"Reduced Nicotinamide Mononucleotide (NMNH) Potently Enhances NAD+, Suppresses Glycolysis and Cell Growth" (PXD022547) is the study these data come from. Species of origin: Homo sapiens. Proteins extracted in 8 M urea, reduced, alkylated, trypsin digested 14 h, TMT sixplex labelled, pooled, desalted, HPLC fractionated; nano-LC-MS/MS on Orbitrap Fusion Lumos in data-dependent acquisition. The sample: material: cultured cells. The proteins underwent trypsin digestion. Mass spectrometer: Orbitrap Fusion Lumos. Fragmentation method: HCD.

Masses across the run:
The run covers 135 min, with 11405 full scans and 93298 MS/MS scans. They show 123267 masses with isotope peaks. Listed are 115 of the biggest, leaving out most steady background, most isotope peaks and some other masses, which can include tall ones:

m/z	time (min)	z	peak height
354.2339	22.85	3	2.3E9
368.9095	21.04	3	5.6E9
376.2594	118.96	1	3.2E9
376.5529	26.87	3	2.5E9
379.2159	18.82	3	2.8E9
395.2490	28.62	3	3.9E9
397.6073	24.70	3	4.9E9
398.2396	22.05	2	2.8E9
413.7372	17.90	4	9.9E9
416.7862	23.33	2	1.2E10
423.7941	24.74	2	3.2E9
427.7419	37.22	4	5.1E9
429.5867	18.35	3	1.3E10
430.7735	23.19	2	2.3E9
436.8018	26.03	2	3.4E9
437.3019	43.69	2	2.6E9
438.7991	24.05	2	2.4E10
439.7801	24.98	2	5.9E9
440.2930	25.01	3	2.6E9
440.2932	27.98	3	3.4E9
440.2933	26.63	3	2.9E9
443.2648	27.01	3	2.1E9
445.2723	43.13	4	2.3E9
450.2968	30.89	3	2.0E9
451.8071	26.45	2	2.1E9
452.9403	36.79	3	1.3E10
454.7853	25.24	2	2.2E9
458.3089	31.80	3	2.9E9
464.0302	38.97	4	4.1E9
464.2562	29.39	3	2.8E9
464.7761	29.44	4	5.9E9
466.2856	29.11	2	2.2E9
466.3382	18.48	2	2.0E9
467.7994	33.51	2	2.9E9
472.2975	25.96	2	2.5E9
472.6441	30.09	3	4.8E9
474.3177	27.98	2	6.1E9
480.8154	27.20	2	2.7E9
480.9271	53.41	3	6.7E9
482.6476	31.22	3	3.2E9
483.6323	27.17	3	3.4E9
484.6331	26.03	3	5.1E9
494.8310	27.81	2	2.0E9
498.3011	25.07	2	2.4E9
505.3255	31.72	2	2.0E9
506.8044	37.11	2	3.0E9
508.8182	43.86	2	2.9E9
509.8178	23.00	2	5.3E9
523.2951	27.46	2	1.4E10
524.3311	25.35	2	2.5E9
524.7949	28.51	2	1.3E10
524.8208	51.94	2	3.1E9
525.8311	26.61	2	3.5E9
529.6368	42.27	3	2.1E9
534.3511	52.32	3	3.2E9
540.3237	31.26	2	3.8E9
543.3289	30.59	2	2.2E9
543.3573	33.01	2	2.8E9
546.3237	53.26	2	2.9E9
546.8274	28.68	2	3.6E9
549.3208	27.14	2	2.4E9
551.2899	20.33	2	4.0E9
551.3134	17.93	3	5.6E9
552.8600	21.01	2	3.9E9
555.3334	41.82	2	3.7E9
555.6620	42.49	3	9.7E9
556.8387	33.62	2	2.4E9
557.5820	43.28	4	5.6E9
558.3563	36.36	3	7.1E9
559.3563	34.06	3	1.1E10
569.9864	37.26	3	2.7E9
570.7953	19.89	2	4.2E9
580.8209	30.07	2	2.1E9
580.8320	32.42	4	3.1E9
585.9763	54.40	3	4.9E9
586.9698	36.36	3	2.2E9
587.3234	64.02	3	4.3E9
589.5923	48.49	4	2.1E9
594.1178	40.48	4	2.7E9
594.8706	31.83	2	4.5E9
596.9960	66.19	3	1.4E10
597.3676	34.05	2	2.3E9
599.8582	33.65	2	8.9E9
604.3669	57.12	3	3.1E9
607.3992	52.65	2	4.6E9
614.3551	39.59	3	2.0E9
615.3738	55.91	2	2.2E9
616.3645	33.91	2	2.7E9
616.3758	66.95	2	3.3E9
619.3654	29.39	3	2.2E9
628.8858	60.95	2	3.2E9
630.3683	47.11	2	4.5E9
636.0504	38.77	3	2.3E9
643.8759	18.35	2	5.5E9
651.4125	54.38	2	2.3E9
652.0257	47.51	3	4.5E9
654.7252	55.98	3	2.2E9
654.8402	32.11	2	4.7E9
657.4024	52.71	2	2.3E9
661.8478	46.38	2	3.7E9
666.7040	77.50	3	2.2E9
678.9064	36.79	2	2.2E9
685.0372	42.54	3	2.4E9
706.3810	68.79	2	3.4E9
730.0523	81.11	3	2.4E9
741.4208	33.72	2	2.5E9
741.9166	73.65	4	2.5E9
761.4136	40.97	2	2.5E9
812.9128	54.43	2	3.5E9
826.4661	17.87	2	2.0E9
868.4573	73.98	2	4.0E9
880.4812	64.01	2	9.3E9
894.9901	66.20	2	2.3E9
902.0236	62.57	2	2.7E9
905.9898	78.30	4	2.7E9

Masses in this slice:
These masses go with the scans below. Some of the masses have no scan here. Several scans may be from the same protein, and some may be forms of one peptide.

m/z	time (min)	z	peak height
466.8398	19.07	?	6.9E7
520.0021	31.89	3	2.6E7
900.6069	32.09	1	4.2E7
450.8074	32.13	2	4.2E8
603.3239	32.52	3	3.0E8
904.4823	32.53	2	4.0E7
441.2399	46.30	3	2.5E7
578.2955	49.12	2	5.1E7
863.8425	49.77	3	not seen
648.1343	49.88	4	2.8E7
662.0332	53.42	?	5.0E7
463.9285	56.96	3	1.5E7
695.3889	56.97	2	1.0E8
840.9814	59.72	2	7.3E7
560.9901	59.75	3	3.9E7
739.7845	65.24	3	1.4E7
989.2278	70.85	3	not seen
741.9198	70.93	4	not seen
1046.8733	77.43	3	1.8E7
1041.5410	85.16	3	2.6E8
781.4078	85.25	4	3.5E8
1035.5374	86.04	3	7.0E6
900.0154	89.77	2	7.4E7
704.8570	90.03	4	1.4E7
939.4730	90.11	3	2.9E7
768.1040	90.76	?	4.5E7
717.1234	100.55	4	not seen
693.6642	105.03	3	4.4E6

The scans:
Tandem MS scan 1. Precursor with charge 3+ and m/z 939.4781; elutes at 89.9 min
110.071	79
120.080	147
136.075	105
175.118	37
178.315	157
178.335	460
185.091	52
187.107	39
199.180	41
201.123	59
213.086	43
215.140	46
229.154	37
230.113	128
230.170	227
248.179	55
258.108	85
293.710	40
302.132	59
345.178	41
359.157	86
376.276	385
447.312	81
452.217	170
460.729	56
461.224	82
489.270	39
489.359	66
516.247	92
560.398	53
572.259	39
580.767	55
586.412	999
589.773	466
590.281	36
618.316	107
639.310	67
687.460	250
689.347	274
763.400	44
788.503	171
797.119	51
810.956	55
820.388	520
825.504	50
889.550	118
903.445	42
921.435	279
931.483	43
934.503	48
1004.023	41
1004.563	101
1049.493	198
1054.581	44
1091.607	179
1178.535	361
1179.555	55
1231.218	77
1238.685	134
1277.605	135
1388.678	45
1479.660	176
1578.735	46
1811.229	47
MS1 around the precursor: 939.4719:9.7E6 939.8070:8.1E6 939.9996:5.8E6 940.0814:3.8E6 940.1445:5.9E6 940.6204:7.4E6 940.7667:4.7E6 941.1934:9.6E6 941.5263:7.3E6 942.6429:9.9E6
Peak labels:
* 376.276 = y(1)
* 489.359 = y(2)
* 586.412 = y(3)
* 293.710 = y(3)++
* 687.460 = y(4)
* 788.503 = y(5)
* 889.550 = y(6)
* 1091.607 = y(8)
* 1238.685 = y(9)
* 489.270 = b(2)
* 618.316 = b(3)
* 689.347 = b(4)
* 820.388 = b(5)
* 921.435 = b(6)
* 1049.493 = b(7)
* 1178.535 = b(8)
* 1277.605 = b(9)
* 1479.660 = b(11)
* 1578.735 = b(12)
* 187.107 = VS internal
* 230.113 = TQ internal
* 258.108 = QE internal
* 302.132 = VSD internal
* 359.157 = TQE internal
* 120.080 = F immonium
* 230.170 = cleaved tag
Best hit: [+229.1629]-MQEAMTQEVSDVFSDTTTPIK[+229.1629], probability 99%
From: Vinculin (VCL, P18206)

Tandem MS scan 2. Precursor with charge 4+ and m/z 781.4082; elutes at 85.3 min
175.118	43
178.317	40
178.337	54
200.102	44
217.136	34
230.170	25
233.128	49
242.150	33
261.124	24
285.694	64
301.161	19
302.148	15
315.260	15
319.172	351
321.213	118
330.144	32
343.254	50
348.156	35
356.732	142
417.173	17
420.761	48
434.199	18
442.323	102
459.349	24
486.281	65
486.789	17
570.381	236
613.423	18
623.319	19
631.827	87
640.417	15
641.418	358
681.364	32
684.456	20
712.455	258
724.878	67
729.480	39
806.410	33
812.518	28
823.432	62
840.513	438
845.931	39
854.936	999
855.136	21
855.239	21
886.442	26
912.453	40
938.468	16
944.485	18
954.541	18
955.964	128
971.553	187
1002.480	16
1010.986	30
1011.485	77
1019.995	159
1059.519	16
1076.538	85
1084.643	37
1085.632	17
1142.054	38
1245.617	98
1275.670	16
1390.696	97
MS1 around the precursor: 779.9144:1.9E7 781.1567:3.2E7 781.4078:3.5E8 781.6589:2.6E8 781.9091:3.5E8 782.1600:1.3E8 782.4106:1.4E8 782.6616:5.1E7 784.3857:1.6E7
Peak labels:
* 175.118 = y(1)
* 319.172 = y(3)
* 434.199 = y(4)
* 823.432 = y(7)
* 631.827 = y(11)++
* 681.364 = y(12)++
* 724.878 = y(13)++
* 806.410 = y(14)++
* 854.936 = y(15)++
* 912.453 = y(16)++
* 955.964 = y(17)++
* 1019.995 = y(18)++
* 1076.538 = y(19)++
* 1142.054 = y(20)++
* 1390.696 = y(25)++
* 343.254 = b(1)
* 442.323 = b(2)
* 570.381 = b(3)
* 641.418 = b(4)
* 712.455 = b(5)
* 840.513 = b(6)
* 971.553 = b(7)
* 1084.643 = b(8)
* 301.161 = y(3)-H2O
* 302.148 = y(3)-NH3
* 417.173 = y(4)-NH3
* 1245.617 = y(11)-NH3
* 623.319 = y(11)-NH3++
* 845.931 = y(15)-H2O++
* 1010.986 = y(18)-H2O++
* 1011.485 = y(18)-NH3++
* 315.260 = a(1)
* 613.423 = a(4)
* 684.456 = a(5)
* 812.518 = a(6)
* 200.102 = QA internal
* 233.128 = PY-CO internal
* 242.150 = LQ internal
* 261.124 = PY internal
* 330.144 = PYS-H2O internal
* 348.156 = PYS internal
* 230.170 = cleaved tag
Best hit: [+229.1629]-LVQAAQMLQSDPYSVPARDYLIDGSR, probability 99%
From: Vinculin (VCL, P18206)

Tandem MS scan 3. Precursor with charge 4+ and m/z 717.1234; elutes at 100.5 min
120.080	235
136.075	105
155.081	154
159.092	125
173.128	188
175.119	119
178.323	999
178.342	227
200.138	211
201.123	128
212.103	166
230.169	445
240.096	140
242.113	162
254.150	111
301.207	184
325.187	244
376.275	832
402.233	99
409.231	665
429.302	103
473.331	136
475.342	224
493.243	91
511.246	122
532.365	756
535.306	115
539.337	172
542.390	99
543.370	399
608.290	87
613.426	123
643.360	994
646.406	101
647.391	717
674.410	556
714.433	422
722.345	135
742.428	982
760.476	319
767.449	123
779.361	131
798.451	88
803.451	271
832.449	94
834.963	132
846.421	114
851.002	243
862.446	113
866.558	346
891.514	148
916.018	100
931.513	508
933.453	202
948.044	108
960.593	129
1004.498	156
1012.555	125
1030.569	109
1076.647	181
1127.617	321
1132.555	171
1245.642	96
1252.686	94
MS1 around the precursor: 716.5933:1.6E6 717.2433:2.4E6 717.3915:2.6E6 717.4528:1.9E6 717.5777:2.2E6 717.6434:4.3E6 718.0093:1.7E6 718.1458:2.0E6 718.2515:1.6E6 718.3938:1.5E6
Peak labels:
* 175.119 = y(1)
* 409.231 = y(3)
* 846.421 = y(7)
* 933.453 = y(8)
* 1004.498 = y(9)
* 1132.555 = y(10)
* 1245.642 = y(11)
* 543.370 = b(3)
* 674.410 = b(4)
* 803.451 = b(5)
* 931.513 = b(6)
* 120.080 = F immonium
* 230.169 = cleaved tag
Best hit: [+229.1629]-LSLMEQVSGVEAFLQASQPPDPHR, probability 99%
From: Insulin receptor substrate 2 (IRS2, Q9Y4H2)

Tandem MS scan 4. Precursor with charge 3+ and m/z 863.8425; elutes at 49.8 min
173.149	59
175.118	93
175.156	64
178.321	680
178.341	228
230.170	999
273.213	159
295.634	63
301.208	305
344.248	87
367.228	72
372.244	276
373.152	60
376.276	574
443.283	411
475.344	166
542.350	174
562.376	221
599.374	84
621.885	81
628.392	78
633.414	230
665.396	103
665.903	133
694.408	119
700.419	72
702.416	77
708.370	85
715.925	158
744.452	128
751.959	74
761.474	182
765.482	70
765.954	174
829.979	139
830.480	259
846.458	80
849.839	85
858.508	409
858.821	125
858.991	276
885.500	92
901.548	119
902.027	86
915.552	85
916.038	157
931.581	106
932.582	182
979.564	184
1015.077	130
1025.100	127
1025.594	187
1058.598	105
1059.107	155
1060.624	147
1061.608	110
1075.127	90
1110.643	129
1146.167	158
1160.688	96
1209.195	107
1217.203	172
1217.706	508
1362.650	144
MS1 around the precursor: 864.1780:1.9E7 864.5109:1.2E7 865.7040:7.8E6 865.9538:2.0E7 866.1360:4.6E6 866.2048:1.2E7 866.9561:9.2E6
Peak labels:
* 376.276 = y(1)
* 475.344 = y(2)
* 562.376 = y(3)
* 633.414 = y(4)
* 761.474 = y(5)
* 931.581 = y(7)
* 1060.624 = y(8)
* 301.208 = b(1)
* 372.244 = b(2)
* 443.283 = b(3)
* 542.350 = b(4)
* 599.374 = b(5)
* 700.419 = b(6)
* 885.500 = b(8)
* 621.885 = b(9)++
* 665.396 = b(10)++
* 715.925 = b(11)++
* 829.979 = b(13)++
* 744.452 = y(5)-NH3
* 273.213 = a(1)
* 344.248 = a(2)
* 230.170 = cleaved tag
* 665.903 = b(10)++ M+1
* 830.480 = b(13)++ M+1
Best hit: [+229.1629]-AAAVGTANK[+229.1629]STVEGIQASVK[+229.1629], probability 99%
From: Vinculin (VCL, P18206)

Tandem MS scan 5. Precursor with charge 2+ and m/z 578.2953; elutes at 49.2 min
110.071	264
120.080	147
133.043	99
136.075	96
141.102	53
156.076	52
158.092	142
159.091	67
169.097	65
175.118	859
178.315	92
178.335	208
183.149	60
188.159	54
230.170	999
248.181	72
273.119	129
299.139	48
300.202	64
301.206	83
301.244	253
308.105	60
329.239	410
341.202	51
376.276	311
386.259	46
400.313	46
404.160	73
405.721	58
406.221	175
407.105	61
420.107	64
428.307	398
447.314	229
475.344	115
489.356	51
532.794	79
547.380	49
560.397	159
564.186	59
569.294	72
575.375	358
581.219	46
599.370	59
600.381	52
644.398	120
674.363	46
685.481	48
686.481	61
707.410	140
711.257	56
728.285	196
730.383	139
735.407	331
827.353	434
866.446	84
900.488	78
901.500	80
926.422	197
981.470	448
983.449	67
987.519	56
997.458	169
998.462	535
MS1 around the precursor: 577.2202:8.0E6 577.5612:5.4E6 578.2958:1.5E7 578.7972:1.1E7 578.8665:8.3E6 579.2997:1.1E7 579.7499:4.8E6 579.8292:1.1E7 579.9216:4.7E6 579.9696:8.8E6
Peak labels:
* 175.118 = y(1)
* 581.219 = y(4)
* 728.285 = y(5)
* 827.353 = y(6)
* 329.239 = b(1)
* 428.307 = b(2)
* 575.375 = b(3)
* 735.407 = b(4)
* 866.446 = b(5)
* 981.470 = b(6)
* 158.092 = y(1)-NH3
* 273.119 = y(2)-NH3
* 404.160 = y(3)-NH3
* 564.186 = y(4)-NH3
* 711.257 = y(5)-NH3
* 301.244 = a(1)
* 400.313 = a(2)
* 547.380 = a(3)
* 707.410 = a(4)
* 569.294 = precursor-H2O++
* 308.105 = FC[+57.0215] internal
* 407.105 = C[+57.0215]MD internal
* 120.080 = F immonium
* 133.043 = C(cam) immonium
* 230.170 = cleaved tag
Best hit: [+229.1629]-VVFC[+57.0215]MDR, probability 99%
From: DnaJ homolog subfamily C member 7 (DNAJC7, Q99615)

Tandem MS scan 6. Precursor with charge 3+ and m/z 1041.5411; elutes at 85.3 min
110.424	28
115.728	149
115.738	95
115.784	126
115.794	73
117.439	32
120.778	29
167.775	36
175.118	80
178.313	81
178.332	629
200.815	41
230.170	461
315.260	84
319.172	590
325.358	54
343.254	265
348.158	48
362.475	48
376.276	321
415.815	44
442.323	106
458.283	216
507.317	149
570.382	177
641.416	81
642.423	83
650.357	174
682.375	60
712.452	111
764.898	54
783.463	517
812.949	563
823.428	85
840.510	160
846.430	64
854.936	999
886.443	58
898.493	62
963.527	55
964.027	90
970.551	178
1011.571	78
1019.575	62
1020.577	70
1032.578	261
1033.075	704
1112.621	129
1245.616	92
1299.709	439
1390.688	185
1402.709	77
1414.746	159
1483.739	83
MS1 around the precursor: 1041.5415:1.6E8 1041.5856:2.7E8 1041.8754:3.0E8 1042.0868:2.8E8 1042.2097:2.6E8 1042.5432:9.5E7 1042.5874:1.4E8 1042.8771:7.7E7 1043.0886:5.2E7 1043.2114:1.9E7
Same neutral mass as scan 2, at another charge and at about the same time. Recurring here: scan 2's b(4), b(5), b(6), y(1), y(3), y(7), y(15)++ and y(25)++.
Peak labels:
* 175.118 = y(1)
* 319.172 = y(3)
* 823.428 = y(7)
* 854.936 = y(15)++
* 1390.688 = y(25)++
* 343.254 = b(1)
* 442.323 = b(2)
* 570.382 = b(3)
* 641.416 = b(4)
* 712.452 = b(5)
* 840.510 = b(6)
* 1299.709 = b(10)
* 1414.746 = b(11)
* 1402.709 = b(23)++
* 1245.616 = y(11)-NH3
* 846.430 = y(15)-NH3++
* 315.260 = a(1)
* 230.170 = cleaved tag
Best hit: [+229.1629]-LVQAAQMLQSDPYSVPARDYLIDGSR, probability 90%
From: Vinculin (VCL, P18206)

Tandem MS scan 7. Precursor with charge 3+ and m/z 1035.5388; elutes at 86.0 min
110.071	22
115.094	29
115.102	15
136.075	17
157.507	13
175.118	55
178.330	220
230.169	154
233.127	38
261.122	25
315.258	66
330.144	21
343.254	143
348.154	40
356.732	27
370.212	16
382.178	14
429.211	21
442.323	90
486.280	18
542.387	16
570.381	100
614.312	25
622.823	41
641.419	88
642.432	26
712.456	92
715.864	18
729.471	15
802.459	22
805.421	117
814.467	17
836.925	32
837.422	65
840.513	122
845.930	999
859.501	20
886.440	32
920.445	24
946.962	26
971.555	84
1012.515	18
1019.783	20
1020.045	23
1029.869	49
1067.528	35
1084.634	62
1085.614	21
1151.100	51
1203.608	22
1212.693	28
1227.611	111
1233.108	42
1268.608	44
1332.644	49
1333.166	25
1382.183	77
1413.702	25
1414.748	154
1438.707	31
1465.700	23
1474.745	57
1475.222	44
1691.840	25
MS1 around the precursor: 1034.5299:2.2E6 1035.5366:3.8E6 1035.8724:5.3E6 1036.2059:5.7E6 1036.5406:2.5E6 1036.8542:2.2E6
Relative to scan 6, the neutral mass is about 18.01 Da lighter. Recurring here: that scan's b(1), b(2), b(3), b(4), b(5), b(6), b(11) and y(1). Moved by the same mass, divided by the ion's charge: scan 6's y(7) to 805.421, y(15)++ to 845.930.
Peak labels:
* 175.118 = y(1)
* 805.421 = y(7)
* 920.445 = y(8)
* 622.823 = y(11)++
* 715.864 = y(13)++
* 845.930 = y(15)++
* 946.962 = y(17)++
* 1067.528 = y(19)++
* 343.254 = b(1)
* 442.323 = b(2)
* 570.381 = b(3)
* 641.419 = b(4)
* 712.456 = b(5)
* 840.513 = b(6)
* 971.555 = b(7)
* 1084.634 = b(8)
* 1212.693 = b(9)
* 1414.748 = b(11)
* 1227.611 = y(11)-NH3
* 614.312 = y(11)-NH3++
* 1413.702 = y(13)-NH3
* 836.925 = y(15)-H2O++
* 837.422 = y(15)-NH3++
* 315.258 = a(1)
* 542.387 = a(3)
* 1029.869 = precursor-NH3+++
* 233.127 = PY-CO internal
* 261.122 = PY internal
* 330.144 = PYS-H2O internal
* 348.154 = PYS internal
* 136.075 = Y immonium
* 230.169 = cleaved tag
Best hit: [+229.1629]-LVQAAQMLQSDPYSVPARDYLID[-18.0106]GSR, probability 60%; or [+229.1629]-LVQAAQMLQSDPYSVPARDYLIDGS[-18.0106]R, probability 20%; or something unlisted, probability 20%
From: Vinculin (VCL, P18206), if the peptide is right

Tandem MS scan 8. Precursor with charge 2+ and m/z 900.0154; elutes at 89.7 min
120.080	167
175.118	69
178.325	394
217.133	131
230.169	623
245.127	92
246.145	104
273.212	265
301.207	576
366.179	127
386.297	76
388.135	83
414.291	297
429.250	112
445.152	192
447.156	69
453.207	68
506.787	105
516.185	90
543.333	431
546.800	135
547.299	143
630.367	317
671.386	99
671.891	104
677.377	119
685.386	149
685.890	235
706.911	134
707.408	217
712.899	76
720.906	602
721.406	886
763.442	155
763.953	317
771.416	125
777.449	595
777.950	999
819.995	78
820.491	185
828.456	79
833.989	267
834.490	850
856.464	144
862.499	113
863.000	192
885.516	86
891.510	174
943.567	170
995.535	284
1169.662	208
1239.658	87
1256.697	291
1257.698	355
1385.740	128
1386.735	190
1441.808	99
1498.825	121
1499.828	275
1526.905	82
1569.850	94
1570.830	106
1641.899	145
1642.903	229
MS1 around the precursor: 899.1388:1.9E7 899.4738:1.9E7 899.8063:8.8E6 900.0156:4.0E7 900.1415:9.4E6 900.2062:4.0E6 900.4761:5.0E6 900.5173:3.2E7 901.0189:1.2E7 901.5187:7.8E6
Peak labels: no ion series assigned
Best hit: unknown

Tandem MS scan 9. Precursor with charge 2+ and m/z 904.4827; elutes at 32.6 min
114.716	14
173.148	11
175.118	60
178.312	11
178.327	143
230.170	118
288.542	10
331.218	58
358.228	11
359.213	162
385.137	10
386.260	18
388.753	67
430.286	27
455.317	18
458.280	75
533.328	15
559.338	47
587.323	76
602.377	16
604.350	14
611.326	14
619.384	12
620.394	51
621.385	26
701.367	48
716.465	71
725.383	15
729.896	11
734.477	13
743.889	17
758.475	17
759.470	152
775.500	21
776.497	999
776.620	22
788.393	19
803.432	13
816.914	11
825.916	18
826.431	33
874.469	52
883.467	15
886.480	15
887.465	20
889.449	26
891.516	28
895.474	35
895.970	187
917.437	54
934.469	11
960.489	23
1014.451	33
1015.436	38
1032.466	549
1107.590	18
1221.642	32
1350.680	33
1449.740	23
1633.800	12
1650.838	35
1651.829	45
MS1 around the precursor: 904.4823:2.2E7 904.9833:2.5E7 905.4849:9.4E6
Peak labels:
* 175.118 = y(1)
* 776.497 = y(4)
* 891.516 = y(5)
* 1107.590 = y(7)
* 1221.642 = y(8)
* 611.326 = y(8)++
* 1350.680 = y(9)
* 1449.740 = y(10)
* 725.383 = y(10)++
* 359.213 = b(1)
* 458.280 = b(2)
* 587.323 = b(3)
* 701.367 = b(4)
* 788.393 = b(5)
* 917.437 = b(6)
* 1032.466 = b(7)
* 743.889 = b(9)++
* 759.470 = y(4)-NH3
* 1014.451 = b(7)-H2O
* 1015.436 = b(7)-NH3
* 331.218 = a(1)
* 430.286 = a(2)
* 559.338 = a(3)
* 889.449 = a(6)
* 895.474 = precursor-H2O++
* 895.970 = precursor-NH3++
* 455.317 = PK[+229.1629] internal
* 230.170 = cleaved tag
Best hit: [+229.1629]-EVENSEDPK[+229.1629]FR, probability 99%
From: Vinculin (VCL, P18206)

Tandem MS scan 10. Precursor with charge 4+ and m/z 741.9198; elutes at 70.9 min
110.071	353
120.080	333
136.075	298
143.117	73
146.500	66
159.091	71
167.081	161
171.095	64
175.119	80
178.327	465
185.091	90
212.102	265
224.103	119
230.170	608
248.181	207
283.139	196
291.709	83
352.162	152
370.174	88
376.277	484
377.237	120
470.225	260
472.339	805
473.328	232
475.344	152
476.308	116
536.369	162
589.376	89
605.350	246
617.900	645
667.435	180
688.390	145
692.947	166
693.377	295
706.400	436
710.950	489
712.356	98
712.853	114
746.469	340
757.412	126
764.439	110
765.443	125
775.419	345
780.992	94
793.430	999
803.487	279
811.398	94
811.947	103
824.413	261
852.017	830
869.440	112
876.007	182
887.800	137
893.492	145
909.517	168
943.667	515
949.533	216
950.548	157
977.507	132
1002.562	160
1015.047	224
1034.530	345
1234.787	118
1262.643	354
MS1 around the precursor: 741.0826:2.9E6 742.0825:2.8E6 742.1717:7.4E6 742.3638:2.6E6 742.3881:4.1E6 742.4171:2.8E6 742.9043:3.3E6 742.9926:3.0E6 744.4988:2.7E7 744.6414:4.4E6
Peak labels:
* 376.277 = y(1)
* 943.667 = y(4)
* 472.339 = y(4)++
* 536.369 = y(5)++
* 1234.787 = y(6)
* 617.900 = y(6)++
* 667.435 = y(7)++
* 710.950 = y(8)++
* 746.469 = y(9)++
* 803.487 = y(10)++
* 852.017 = y(11)++
* 909.517 = y(12)++
* 377.237 = b(1)
* 476.308 = b(2)
* 605.350 = b(3)
* 706.400 = b(4)
* 793.430 = b(5)
* 977.507 = b(7)
* 1034.530 = b(8)
* 1262.643 = b(10)
* 688.390 = b(4)-H2O
* 775.419 = b(5)-H2O
* 167.081 = SP-H2O internal
* 185.091 = SP internal
* 212.102 = PN internal
* 283.139 = PNA internal
* 370.174 = PNAS internal
* 470.225 = PSGLD internal
* 120.080 = F immonium
* 136.075 = Y immonium
* 230.170 = cleaved tag
Best hit: [+229.1629]-FVETSPSGLDPNASVYQPLK[+229.1629]K[+229.1629], probability 99%
From: Macoilin (MACO1, Q8N5G2)

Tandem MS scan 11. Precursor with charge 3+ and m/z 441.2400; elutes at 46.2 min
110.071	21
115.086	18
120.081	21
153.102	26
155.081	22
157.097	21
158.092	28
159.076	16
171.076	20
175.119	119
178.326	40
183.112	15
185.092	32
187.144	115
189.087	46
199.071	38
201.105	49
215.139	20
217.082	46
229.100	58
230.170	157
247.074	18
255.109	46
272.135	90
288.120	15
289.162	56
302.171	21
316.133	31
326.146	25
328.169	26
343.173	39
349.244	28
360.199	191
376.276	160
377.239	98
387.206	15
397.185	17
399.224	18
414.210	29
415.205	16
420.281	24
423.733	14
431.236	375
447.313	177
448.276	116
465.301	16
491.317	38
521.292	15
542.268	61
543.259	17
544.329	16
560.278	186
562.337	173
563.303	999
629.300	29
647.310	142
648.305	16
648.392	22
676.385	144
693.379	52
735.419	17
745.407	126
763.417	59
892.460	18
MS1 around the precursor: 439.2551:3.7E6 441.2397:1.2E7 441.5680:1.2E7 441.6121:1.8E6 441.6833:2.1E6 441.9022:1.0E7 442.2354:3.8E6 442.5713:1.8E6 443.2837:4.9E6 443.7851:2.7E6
Peak labels:
* 376.276 = y(1)
* 447.313 = y(2)
* 562.337 = y(3)
* 693.379 = y(4)
* 215.139 = b(2)
* 302.171 = b(3)
* 399.224 = b(4)
* 544.329 = y(3)-H2O
* 187.144 = a(2)
* 230.170 = cleaved tag
Best hit: TISPMVMDAK[+229.1629], probability 99%
From: Vinculin (VCL, P18206)

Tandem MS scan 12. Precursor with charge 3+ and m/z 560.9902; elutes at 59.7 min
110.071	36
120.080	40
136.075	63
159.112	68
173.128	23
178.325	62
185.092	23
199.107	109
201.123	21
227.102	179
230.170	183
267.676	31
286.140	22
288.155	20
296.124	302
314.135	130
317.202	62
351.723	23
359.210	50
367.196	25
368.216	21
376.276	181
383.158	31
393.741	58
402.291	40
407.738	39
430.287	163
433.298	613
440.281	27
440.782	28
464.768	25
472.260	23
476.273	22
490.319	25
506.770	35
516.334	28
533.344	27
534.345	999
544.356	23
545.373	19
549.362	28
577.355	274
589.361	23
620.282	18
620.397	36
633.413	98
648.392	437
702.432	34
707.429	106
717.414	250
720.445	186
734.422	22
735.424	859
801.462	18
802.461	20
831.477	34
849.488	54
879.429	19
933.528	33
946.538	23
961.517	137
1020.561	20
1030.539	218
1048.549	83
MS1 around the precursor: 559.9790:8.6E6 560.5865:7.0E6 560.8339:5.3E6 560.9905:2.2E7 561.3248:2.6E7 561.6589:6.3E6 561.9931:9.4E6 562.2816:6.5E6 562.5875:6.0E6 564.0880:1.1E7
Peak labels:
* 376.276 = y(1)
* 433.298 = y(2)
* 534.345 = y(3)
* 267.676 = y(3)++
* 633.413 = y(4)
* 720.445 = y(5)
* 849.488 = y(6)
* 946.538 = y(7)
* 317.202 = b(1)
* 430.287 = b(2)
* 577.355 = b(3)
* 648.392 = b(4)
* 735.424 = b(5)
* 961.517 = b(7)
* 1048.549 = b(8)
* 516.334 = y(3)-H2O
* 702.432 = y(5)-H2O
* 351.723 = y(5)-H2O++
* 831.477 = y(6)-H2O
* 464.768 = y(7)-H2O++
* 717.414 = b(5)-H2O
* 1030.539 = b(8)-H2O
* 402.291 = a(2)
* 549.362 = a(3)
* 620.397 = a(4)
* 707.429 = a(5)
* 933.528 = a(7)
* 1020.561 = a(8)
* 173.128 = VT-CO internal
* 185.092 = SP internal
* 199.107 = PE-CO internal
* 201.123 = VT internal
* 227.102 = PE internal
* 288.155 = SVT internal
* 296.124 = SPE-H2O internal
* 314.135 = SPE internal
* 120.080 = F immonium
* 230.170 = cleaved tag
Best hit: [+229.1629]-SIFASPESVTGK[+229.1629], probability 99%
From: Survival of motor neuron-related-splicing factor 30 (SMNDC1, O75940)

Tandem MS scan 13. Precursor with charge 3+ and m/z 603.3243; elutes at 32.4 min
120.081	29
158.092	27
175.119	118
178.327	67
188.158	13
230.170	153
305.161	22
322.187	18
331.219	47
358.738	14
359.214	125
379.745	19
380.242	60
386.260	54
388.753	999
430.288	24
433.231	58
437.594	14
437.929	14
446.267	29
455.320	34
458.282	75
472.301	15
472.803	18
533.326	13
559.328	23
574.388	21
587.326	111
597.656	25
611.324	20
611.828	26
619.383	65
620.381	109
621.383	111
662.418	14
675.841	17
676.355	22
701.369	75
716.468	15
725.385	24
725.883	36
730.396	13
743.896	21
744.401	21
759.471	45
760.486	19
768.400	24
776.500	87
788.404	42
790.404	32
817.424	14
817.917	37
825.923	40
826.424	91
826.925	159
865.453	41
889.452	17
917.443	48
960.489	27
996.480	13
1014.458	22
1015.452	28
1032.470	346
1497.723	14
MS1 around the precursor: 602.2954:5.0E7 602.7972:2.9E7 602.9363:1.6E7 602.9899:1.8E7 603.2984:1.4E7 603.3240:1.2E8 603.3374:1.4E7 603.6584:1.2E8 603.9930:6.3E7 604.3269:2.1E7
Same neutral mass as scan 9, at another charge and at about the same time. Recurring here: scan 9's b(5), b(6), b(7), b(9)++, y(1), y(4), y(8)++ and y(10)++.
Peak labels:
* 175.119 = y(1)
* 322.187 = y(2)
* 776.500 = y(4)
* 388.753 = y(4)++
* 446.267 = y(5)++
* 611.324 = y(8)++
* 675.841 = y(9)++
* 725.385 = y(10)++
* 359.214 = b(1)
* 458.282 = b(2)
* 587.326 = b(3)
* 701.369 = b(4)
* 788.404 = b(5)
* 917.443 = b(6)
* 1032.470 = b(7)
* 743.896 = b(9)++
* 817.424 = b(10)++
* 158.092 = y(1)-NH3
* 305.161 = y(2)-NH3
* 662.418 = y(3)-NH3
* 759.471 = y(4)-NH3
* 380.242 = y(4)-NH3++
* 1014.458 = b(7)-H2O
* 1015.452 = b(7)-NH3
* 331.219 = a(1)
* 430.288 = a(2)
* 559.328 = a(3)
* 889.452 = a(6)
* 455.320 = PK[+229.1629] internal
* 120.081 = F immonium
* 230.170 = cleaved tag
* 611.828 = y(8)++ M+1
* 725.883 = y(10)++ M+1
* 744.401 = b(9)++ M+1
Best hit: [+229.1629]-EVENSEDPK[+229.1629]FR, probability 99%
From: Vinculin (VCL, P18206)

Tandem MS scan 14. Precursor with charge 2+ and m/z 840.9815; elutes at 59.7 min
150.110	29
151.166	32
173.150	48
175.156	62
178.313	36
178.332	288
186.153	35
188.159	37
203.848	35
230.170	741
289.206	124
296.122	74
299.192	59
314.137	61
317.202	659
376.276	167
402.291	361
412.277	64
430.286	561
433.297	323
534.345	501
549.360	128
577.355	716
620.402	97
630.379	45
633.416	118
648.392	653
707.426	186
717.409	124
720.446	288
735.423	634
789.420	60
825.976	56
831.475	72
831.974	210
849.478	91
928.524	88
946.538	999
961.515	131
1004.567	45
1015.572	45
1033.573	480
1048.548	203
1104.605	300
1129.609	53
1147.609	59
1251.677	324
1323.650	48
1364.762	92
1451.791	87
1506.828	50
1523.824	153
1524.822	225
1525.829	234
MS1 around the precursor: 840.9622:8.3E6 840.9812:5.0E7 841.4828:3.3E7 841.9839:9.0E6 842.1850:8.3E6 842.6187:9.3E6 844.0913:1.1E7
Same neutral mass as scan 12, in a different charge state and at about the same time. Shared peaks include scan 12's b(7), b(8), y(1), y(2), y(3), y(4), y(5) and y(7).
Peak labels:
* 376.276 = y(1)
* 433.297 = y(2)
* 534.345 = y(3)
* 633.416 = y(4)
* 720.446 = y(5)
* 946.538 = y(7)
* 1033.573 = y(8)
* 1104.605 = y(9)
* 1251.677 = y(10)
* 1364.762 = y(11)
* 317.202 = b(1)
* 430.286 = b(2)
* 577.355 = b(3)
* 648.392 = b(4)
* 735.423 = b(5)
* 961.515 = b(7)
* 1048.548 = b(8)
* 1147.609 = b(9)
* 831.475 = y(6)-H2O
* 928.524 = y(7)-H2O
* 412.277 = b(2)-H2O
* 630.379 = b(4)-H2O
* 717.409 = b(5)-H2O
* 1129.609 = b(9)-H2O
* 289.206 = a(1)
* 402.291 = a(2)
* 549.360 = a(3)
* 707.426 = a(5)
* 831.974 = precursor-H2O++
* 296.122 = SPE-H2O internal
* 314.137 = SPE internal
* 230.170 = cleaved tag
Best hit: [+229.1629]-SIFASPESVTGK[+229.1629], probability 99%
From: Survival of motor neuron-related-splicing factor 30 (SMNDC1, O75940)

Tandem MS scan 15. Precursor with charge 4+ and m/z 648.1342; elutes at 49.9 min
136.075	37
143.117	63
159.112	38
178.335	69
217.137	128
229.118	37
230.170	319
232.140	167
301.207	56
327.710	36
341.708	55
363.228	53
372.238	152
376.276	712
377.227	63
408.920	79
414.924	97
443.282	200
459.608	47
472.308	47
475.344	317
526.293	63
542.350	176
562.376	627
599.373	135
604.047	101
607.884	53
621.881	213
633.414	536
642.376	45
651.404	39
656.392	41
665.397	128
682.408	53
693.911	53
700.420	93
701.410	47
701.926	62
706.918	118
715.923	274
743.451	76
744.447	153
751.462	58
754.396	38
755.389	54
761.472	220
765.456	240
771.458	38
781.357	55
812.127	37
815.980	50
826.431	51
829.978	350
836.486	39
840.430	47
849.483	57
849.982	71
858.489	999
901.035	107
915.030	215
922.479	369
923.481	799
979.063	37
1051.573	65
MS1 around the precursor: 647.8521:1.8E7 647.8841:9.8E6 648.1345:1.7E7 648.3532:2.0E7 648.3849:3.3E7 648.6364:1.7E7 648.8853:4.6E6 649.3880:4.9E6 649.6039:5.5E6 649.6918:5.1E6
Same neutral mass as scan 4, at another charge and at about the same time. The peaks in common include scan 4's b(10)++, b(11)++, b(13)++, y(1), y(2), y(3), y(4) and y(5).
Peak labels:
* 376.276 = y(1)
* 475.344 = y(2)
* 562.376 = y(3)
* 633.414 = y(4)
* 761.472 = y(5)
* 301.207 = b(1)
* 443.282 = b(3)
* 542.350 = b(4)
* 599.373 = b(5)
* 700.420 = b(6)
* 771.458 = b(7)
* 621.881 = b(9)++
* 665.397 = b(10)++
* 715.923 = b(11)++
* 765.456 = b(12)++
* 829.978 = b(13)++
* 858.489 = b(14)++
* 915.030 = b(15)++
* 979.063 = b(16)++
* 744.447 = y(5)-NH3
* 901.035 = y(13)-H2O++
* 682.408 = b(6)-H2O
* 656.392 = b(10)-H2O++
* 706.918 = b(11)-H2O++
* 849.483 = b(14)-H2O++
* 849.982 = b(14)-NH3++
* 229.118 = VE internal
* 472.308 = NK[+229.1629] internal
* 230.170 = cleaved tag
Best hit: [+229.1629]-AAAVGTANK[+229.1629]STVEGIQASVK[+229.1629], probability 99%
From: Vinculin (VCL, P18206)

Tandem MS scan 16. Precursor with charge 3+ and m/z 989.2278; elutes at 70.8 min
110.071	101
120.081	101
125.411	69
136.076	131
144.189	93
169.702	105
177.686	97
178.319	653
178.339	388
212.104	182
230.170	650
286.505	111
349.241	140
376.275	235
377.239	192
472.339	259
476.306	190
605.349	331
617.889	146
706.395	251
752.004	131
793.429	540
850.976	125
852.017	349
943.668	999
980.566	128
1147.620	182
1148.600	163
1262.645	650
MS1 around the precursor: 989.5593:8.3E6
Peak labels:
* 376.275 = y(1)
* 943.668 = y(4)
* 472.339 = y(4)++
* 852.017 = y(11)++
* 377.239 = b(1)
* 476.306 = b(2)
* 605.349 = b(3)
* 706.395 = b(4)
* 793.429 = b(5)
* 1147.620 = b(9)
* 1262.645 = b(10)
* 349.241 = a(1)
* 212.104 = PN internal
* 120.081 = F immonium
* 136.076 = Y immonium
* 230.170 = cleaved tag
Best hit: [+229.1629]-FVETSPSGLDPNASVYQPLK[+229.1629]K[+229.1629] selected as M+1, probability 99%
From: Macoilin (MACO1, Q8N5G2)

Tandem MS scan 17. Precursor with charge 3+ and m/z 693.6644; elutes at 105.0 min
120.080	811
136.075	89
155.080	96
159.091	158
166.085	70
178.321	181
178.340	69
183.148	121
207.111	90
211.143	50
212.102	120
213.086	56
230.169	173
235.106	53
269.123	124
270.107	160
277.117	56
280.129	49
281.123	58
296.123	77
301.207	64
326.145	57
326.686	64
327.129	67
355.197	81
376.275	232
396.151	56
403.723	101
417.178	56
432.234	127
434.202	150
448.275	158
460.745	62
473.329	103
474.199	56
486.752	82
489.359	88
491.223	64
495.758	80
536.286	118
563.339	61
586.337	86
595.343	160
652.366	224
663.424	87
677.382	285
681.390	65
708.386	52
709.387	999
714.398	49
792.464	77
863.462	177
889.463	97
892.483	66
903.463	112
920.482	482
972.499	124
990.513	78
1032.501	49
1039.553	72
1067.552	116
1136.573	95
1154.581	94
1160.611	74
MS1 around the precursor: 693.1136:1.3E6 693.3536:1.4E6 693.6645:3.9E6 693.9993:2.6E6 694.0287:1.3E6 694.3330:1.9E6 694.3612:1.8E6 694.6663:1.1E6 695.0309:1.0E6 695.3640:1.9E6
Peak labels:
* 166.085 = y(1)
* 280.129 = y(2)
* 434.202 = y(4)
* 491.223 = y(5)
* 301.207 = b(1)
* 448.275 = b(2)
* 595.343 = b(3)
* 652.366 = b(4)
* 709.387 = b(5)
* 863.462 = b(7)
* 920.482 = b(8)
* 1067.552 = b(9)
* 1154.581 = b(10)
* 417.178 = y(4)-NH3
* 474.199 = y(5)-NH3
* 1136.573 = b(10)-H2O
* 681.390 = a(5)
* 892.483 = a(8)
* 1039.553 = a(9)
* 155.080 = GP internal
* 207.111 = FS-CO internal
* 212.102 = GGP internal
* 235.106 = FS internal
* 269.123 = PGN internal
* 277.117 = FE internal
* 326.145 = GPGN internal
* 120.080 = F immonium
* 230.169 = cleaved tag
Best hit: [+229.1629]-AFFGGPGGFSFEASGPGNF, probability 99%
From: DnaJ homolog subfamily C member 7 (DNAJC7, Q99615)

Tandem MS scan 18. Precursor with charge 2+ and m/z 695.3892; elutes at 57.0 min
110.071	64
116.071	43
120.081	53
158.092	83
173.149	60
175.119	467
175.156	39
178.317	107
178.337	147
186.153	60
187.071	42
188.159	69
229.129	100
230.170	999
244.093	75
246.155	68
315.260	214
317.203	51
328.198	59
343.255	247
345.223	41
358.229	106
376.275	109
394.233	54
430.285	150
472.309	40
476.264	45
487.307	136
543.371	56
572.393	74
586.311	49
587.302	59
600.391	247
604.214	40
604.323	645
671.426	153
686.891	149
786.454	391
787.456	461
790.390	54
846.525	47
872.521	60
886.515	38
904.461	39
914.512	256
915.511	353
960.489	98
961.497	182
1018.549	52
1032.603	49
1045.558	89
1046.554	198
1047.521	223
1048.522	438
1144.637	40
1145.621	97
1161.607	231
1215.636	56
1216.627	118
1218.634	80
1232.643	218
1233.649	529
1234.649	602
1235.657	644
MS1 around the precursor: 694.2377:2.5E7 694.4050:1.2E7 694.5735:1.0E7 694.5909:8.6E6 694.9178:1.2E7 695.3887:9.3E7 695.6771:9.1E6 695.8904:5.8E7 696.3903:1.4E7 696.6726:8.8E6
Peak labels:
* 175.119 = y(1)
* 246.155 = y(2)
* 345.223 = y(3)
* 476.264 = y(4)
* 604.323 = y(5)
* 790.390 = y(7)
* 960.489 = y(9)
* 1047.521 = y(10)
* 343.255 = b(1)
* 430.285 = b(2)
* 487.307 = b(3)
* 600.391 = b(4)
* 671.426 = b(5)
* 786.454 = b(6)
* 914.512 = b(7)
* 1045.558 = b(8)
* 158.092 = y(1)-NH3
* 229.129 = y(2)-NH3
* 328.198 = y(3)-NH3
* 587.302 = y(5)-NH3
* 315.260 = a(1)
* 572.393 = a(4)
* 886.515 = a(7)
* 230.170 = cleaved tag
Best hit: [+229.1629]-LSGLADQMVAR, probability 99%
From: CD2 antigen cytoplasmic tail-binding protein 2 (CD2BP2, O95400)

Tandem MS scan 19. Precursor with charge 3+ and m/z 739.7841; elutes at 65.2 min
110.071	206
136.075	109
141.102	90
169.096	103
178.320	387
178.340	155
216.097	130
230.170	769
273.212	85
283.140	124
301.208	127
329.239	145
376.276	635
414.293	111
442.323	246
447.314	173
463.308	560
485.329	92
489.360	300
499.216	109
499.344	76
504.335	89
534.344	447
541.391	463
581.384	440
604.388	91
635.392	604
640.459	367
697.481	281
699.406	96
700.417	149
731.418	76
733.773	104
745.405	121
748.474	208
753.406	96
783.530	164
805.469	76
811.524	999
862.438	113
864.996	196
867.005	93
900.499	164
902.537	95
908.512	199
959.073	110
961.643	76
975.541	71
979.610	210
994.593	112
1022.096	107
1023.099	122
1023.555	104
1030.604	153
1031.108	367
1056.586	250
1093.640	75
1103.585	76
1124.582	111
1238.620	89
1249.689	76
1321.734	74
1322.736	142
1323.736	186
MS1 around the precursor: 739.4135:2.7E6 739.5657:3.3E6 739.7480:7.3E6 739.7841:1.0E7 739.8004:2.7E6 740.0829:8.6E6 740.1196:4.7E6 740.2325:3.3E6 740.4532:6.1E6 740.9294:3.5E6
Peak labels:
* 376.276 = y(1)
* 489.360 = y(2)
* 604.388 = y(3)
* 961.643 = y(4)
* 581.384 = y(6)++
* 867.005 = y(11)++
* 902.537 = y(12)++
* 959.073 = y(13)++
* 301.208 = b(1)
* 414.293 = b(2)
* 485.329 = b(3)
* 700.417 = b(5)
* 1056.586 = b(8)
* 864.996 = b(12)++
* 273.212 = a(1)
* 733.773 = precursor-H2O+++
* 230.170 = cleaved tag
Best hit: [+229.1629]-ALASQLQDSLK[+229.1629]DLK[+229.1629], probability 99%
From: Vinculin (VCL, P18206)

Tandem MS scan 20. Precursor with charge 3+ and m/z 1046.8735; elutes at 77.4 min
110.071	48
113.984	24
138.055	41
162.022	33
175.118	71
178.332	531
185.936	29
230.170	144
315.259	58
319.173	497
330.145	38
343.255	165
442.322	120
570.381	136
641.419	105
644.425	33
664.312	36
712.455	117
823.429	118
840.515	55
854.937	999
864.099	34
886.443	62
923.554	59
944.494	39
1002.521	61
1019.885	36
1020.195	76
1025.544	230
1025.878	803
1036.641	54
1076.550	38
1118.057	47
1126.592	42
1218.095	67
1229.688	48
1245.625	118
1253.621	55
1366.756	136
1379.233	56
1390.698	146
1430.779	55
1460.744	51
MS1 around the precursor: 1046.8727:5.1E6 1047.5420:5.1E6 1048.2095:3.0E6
Compared with scan 2, the neutral mass is about 15.99 Da heavier. Recurring here: scan 2's b(3), b(4), b(5), b(6), y(1), y(3), y(7) and y(15)++.
Peak labels:
* 175.118 = y(1)
* 319.173 = y(3)
* 823.429 = y(7)
* 854.937 = y(15)++
* 343.255 = b(1)
* 442.322 = b(2)
* 570.381 = b(3)
* 641.419 = b(4)
* 712.455 = b(5)
* 840.515 = b(6)
* 1245.625 = y(11)-NH3
* 923.554 = b(7)-CH4SO
* 1036.641 = b(8)-CH4SO
* 1366.756 = b(11)-CH4SO
* 315.259 = a(1)
* 1025.544 = precursor-CH4SO+++
* 230.170 = cleaved tag
* 1025.878 = precursor-CH4SO+++ M+1
Best hit: [+229.1629]-LVQAAQM[+15.9949]LQSDPYSVPARDYLIDGSR, probability 90%
From: Vinculin (VCL, P18206)

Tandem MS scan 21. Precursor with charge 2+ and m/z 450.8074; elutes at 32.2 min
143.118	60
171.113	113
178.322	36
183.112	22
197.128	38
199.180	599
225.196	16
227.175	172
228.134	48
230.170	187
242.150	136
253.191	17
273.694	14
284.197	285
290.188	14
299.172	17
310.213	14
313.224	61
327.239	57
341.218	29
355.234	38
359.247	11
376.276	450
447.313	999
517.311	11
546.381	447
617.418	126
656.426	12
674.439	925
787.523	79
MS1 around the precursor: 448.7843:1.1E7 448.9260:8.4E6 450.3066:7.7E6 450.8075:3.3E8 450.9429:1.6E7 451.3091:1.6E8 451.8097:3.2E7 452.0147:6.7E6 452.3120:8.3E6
Peak labels:
* 376.276 = y(1)
* 447.313 = y(2)
* 546.381 = y(3)
* 617.418 = y(4)
* 674.439 = y(5)
* 787.523 = y(6)
* 227.175 = b(2)
* 284.197 = b(3)
* 355.234 = b(4)
* 359.247 = y(1)-NH3
* 199.180 = a(2)
* 327.239 = a(4)
* 143.118 = LG-CO internal
* 171.113 = LG internal
* 228.134 = GAV internal
* 242.150 = LGA internal
* 299.172 = GAVA internal
* 341.218 = LGAV internal
* 230.170 = cleaved tag
Best hit: ILGAVAK[+229.1629], probability 98%
From: Vinculin (VCL, P18206) (or a close relative)

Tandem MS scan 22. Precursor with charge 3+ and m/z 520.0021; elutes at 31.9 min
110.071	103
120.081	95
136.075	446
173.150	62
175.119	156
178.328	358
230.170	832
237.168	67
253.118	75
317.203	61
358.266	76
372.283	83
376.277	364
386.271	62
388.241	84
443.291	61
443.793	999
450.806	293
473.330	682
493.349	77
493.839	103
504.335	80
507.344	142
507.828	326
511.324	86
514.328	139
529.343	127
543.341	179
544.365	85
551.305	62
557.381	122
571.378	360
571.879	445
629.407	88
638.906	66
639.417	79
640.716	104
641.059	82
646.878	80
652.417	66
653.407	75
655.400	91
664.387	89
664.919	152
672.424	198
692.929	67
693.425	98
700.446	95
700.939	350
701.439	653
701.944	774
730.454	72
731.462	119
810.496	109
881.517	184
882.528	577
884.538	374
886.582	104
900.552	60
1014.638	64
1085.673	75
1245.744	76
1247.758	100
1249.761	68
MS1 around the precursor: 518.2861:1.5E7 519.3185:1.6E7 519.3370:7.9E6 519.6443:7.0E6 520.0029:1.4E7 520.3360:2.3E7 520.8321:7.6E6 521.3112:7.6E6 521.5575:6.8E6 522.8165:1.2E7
Peak labels:
* 376.277 = y(1)
* 473.330 = y(2)
* 237.168 = y(2)++
* 544.365 = y(3)
* 672.424 = y(4)
* 900.552 = y(6)
* 629.407 = y(7)++
* 386.271 = b(3)++
* 886.582 = b(4)
* 443.793 = b(4)++
* 1014.638 = b(5)
* 507.828 = b(5)++
* 1085.673 = b(6)
* 543.341 = b(6)++
* 358.266 = y(1)-H2O
* 655.400 = y(4)-NH3
* 882.528 = y(6)-H2O
* 514.328 = precursor-NH3+++
* 230.170 = cleaved tag
Best hit: [+229.1629]-AK[+229.1629]LDQAPK[+229.1629], probability 99%
From: B-cell CLL/lymphoma 9-like protein (BCL9L, Q86UU0)

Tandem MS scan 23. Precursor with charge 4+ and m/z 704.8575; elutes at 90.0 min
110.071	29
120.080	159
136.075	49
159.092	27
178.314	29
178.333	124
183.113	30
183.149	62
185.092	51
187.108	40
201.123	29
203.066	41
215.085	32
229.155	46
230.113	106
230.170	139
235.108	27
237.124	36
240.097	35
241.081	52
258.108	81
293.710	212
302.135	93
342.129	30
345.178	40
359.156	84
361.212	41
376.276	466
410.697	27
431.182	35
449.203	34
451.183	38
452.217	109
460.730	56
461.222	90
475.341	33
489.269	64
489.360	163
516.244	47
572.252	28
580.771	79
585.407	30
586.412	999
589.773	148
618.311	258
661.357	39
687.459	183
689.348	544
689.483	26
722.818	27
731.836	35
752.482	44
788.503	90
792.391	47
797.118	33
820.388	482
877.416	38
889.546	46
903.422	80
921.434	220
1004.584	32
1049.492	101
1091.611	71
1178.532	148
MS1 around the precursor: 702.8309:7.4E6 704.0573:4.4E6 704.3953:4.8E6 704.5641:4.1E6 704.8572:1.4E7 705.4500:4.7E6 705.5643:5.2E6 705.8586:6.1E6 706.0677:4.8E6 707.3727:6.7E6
Same neutral mass as scan 1, at another charge and at about the same time. Shared peaks include scan 1's y(1), y(2), y(3), y(3)++, y(4), y(5), y(6) and y(8).
Peak labels:
* 376.276 = y(1)
* 489.360 = y(2)
* 586.412 = y(3)
* 293.710 = y(3)++
* 687.459 = y(4)
* 788.503 = y(5)
* 889.546 = y(6)
* 1004.584 = y(7)
* 1091.611 = y(8)
* 361.212 = b(1)
* 489.269 = b(2)
* 618.311 = b(3)
* 689.348 = b(4)
* 820.388 = b(5)
* 921.434 = b(6)
* 1049.492 = b(7)
* 1178.532 = b(8)
* 903.422 = b(6)-H2O
* 661.357 = a(4)
* 792.391 = a(5)
* 187.108 = VS internal
* 203.066 = SD internal
* 230.113 = TQ internal
* 235.108 = FS internal
* 240.097 = QE-H2O internal
* 258.108 = QE internal
* 302.135 = VSD internal
* 359.156 = TQE internal
* 449.203 = SDVF internal
* 451.183 = FSDT internal
* 120.080 = F immonium
* 230.170 = cleaved tag
Best hit: [+229.1629]-MQEAMTQEVSDVFSDTTTPIK[+229.1629], probability 99%
From: Vinculin (VCL, P18206)

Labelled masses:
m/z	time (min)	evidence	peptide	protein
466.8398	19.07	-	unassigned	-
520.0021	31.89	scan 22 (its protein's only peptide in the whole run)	[+229.1629]-AK[+229.1629]LDQAPK[+229.1629]	BCL9L (rests on one peptide)
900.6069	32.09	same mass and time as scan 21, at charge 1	ILGAVAK[+229.1629]	VCL (or a close relative)
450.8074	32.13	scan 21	ILGAVAK[+229.1629]	VCL (or a close relative)
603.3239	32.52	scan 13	[+229.1629]-EVENSEDPK[+229.1629]FR	VCL
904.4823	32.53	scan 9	[+229.1629]-EVENSEDPK[+229.1629]FR	VCL
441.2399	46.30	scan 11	TISPMVMDAK[+229.1629]	VCL
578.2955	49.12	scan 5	[+229.1629]-VVFC[+57.0215]MDR	DNAJC7
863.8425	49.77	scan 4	[+229.1629]-AAAVGTANK[+229.1629]STVEGIQASVK[+229.1629]	VCL
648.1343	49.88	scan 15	[+229.1629]-AAAVGTANK[+229.1629]STVEGIQASVK[+229.1629]	VCL
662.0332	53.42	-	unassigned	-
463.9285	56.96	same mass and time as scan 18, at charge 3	[+229.1629]-LSGLADQMVAR	CD2BP2
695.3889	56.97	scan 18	[+229.1629]-LSGLADQMVAR	CD2BP2
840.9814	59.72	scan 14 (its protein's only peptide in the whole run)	[+229.1629]-SIFASPESVTGK[+229.1629]	SMNDC1 (rests on one peptide)
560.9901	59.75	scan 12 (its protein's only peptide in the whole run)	[+229.1629]-SIFASPESVTGK[+229.1629]	SMNDC1 (rests on one peptide)
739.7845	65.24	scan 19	[+229.1629]-ALASQLQDSLK[+229.1629]DLK[+229.1629]	VCL
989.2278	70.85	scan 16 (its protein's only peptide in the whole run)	[+229.1629]-FVETSPSGLDPNASVYQPLK[+229.1629]K[+229.1629] selected as M+1	MACO1 (rests on one peptide)
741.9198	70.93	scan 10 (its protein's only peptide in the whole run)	[+229.1629]-FVETSPSGLDPNASVYQPLK[+229.1629]K[+229.1629]	MACO1 (rests on one peptide)
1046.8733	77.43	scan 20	[+229.1629]-LVQAAQM[+15.9949]LQSDPYSVPARDYLIDGSR	VCL
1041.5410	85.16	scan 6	[+229.1629]-LVQAAQMLQSDPYSVPARDYLIDGSR	VCL
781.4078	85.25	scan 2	[+229.1629]-LVQAAQMLQSDPYSVPARDYLIDGSR	VCL
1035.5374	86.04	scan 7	[+229.1629]-LVQAAQMLQSDPYSVPARDYLID[-18.0106]GSR (uncertain)	VCL, if the peptide is right
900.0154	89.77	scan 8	unassigned	-
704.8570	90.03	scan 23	[+229.1629]-MQEAMTQEVSDVFSDTTTPIK[+229.1629]	VCL
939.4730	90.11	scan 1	[+229.1629]-MQEAMTQEVSDVFSDTTTPIK[+229.1629]	VCL
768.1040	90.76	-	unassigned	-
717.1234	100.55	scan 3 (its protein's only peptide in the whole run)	[+229.1629]-LSLMEQVSGVEAFLQASQPPDPHR	IRS2 (rests on one peptide)
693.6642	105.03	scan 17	[+229.1629]-AFFGGPGGFSFEASGPGNF	DNAJC7

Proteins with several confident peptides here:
- Scans 1, 2, 4, 6, 9, 11, 13, 15, 19, 20, 21 and 23: 7 peptides of Vinculin (VCL, P18206). These scans cover residues 88-113, 571-584, 587-607, 647-666, 770-780, 793-802 and 824-830 of its 1134 residues. 1 of the peptides could also come from a close relative. Scan 7 may belong here too.
- Scans 5 and 17: 2 peptides of DnaJ homolog subfamily C member 7 (DNAJC7, Q99615). These scans cover residues 161-167 and 471-489 of its 494 residues.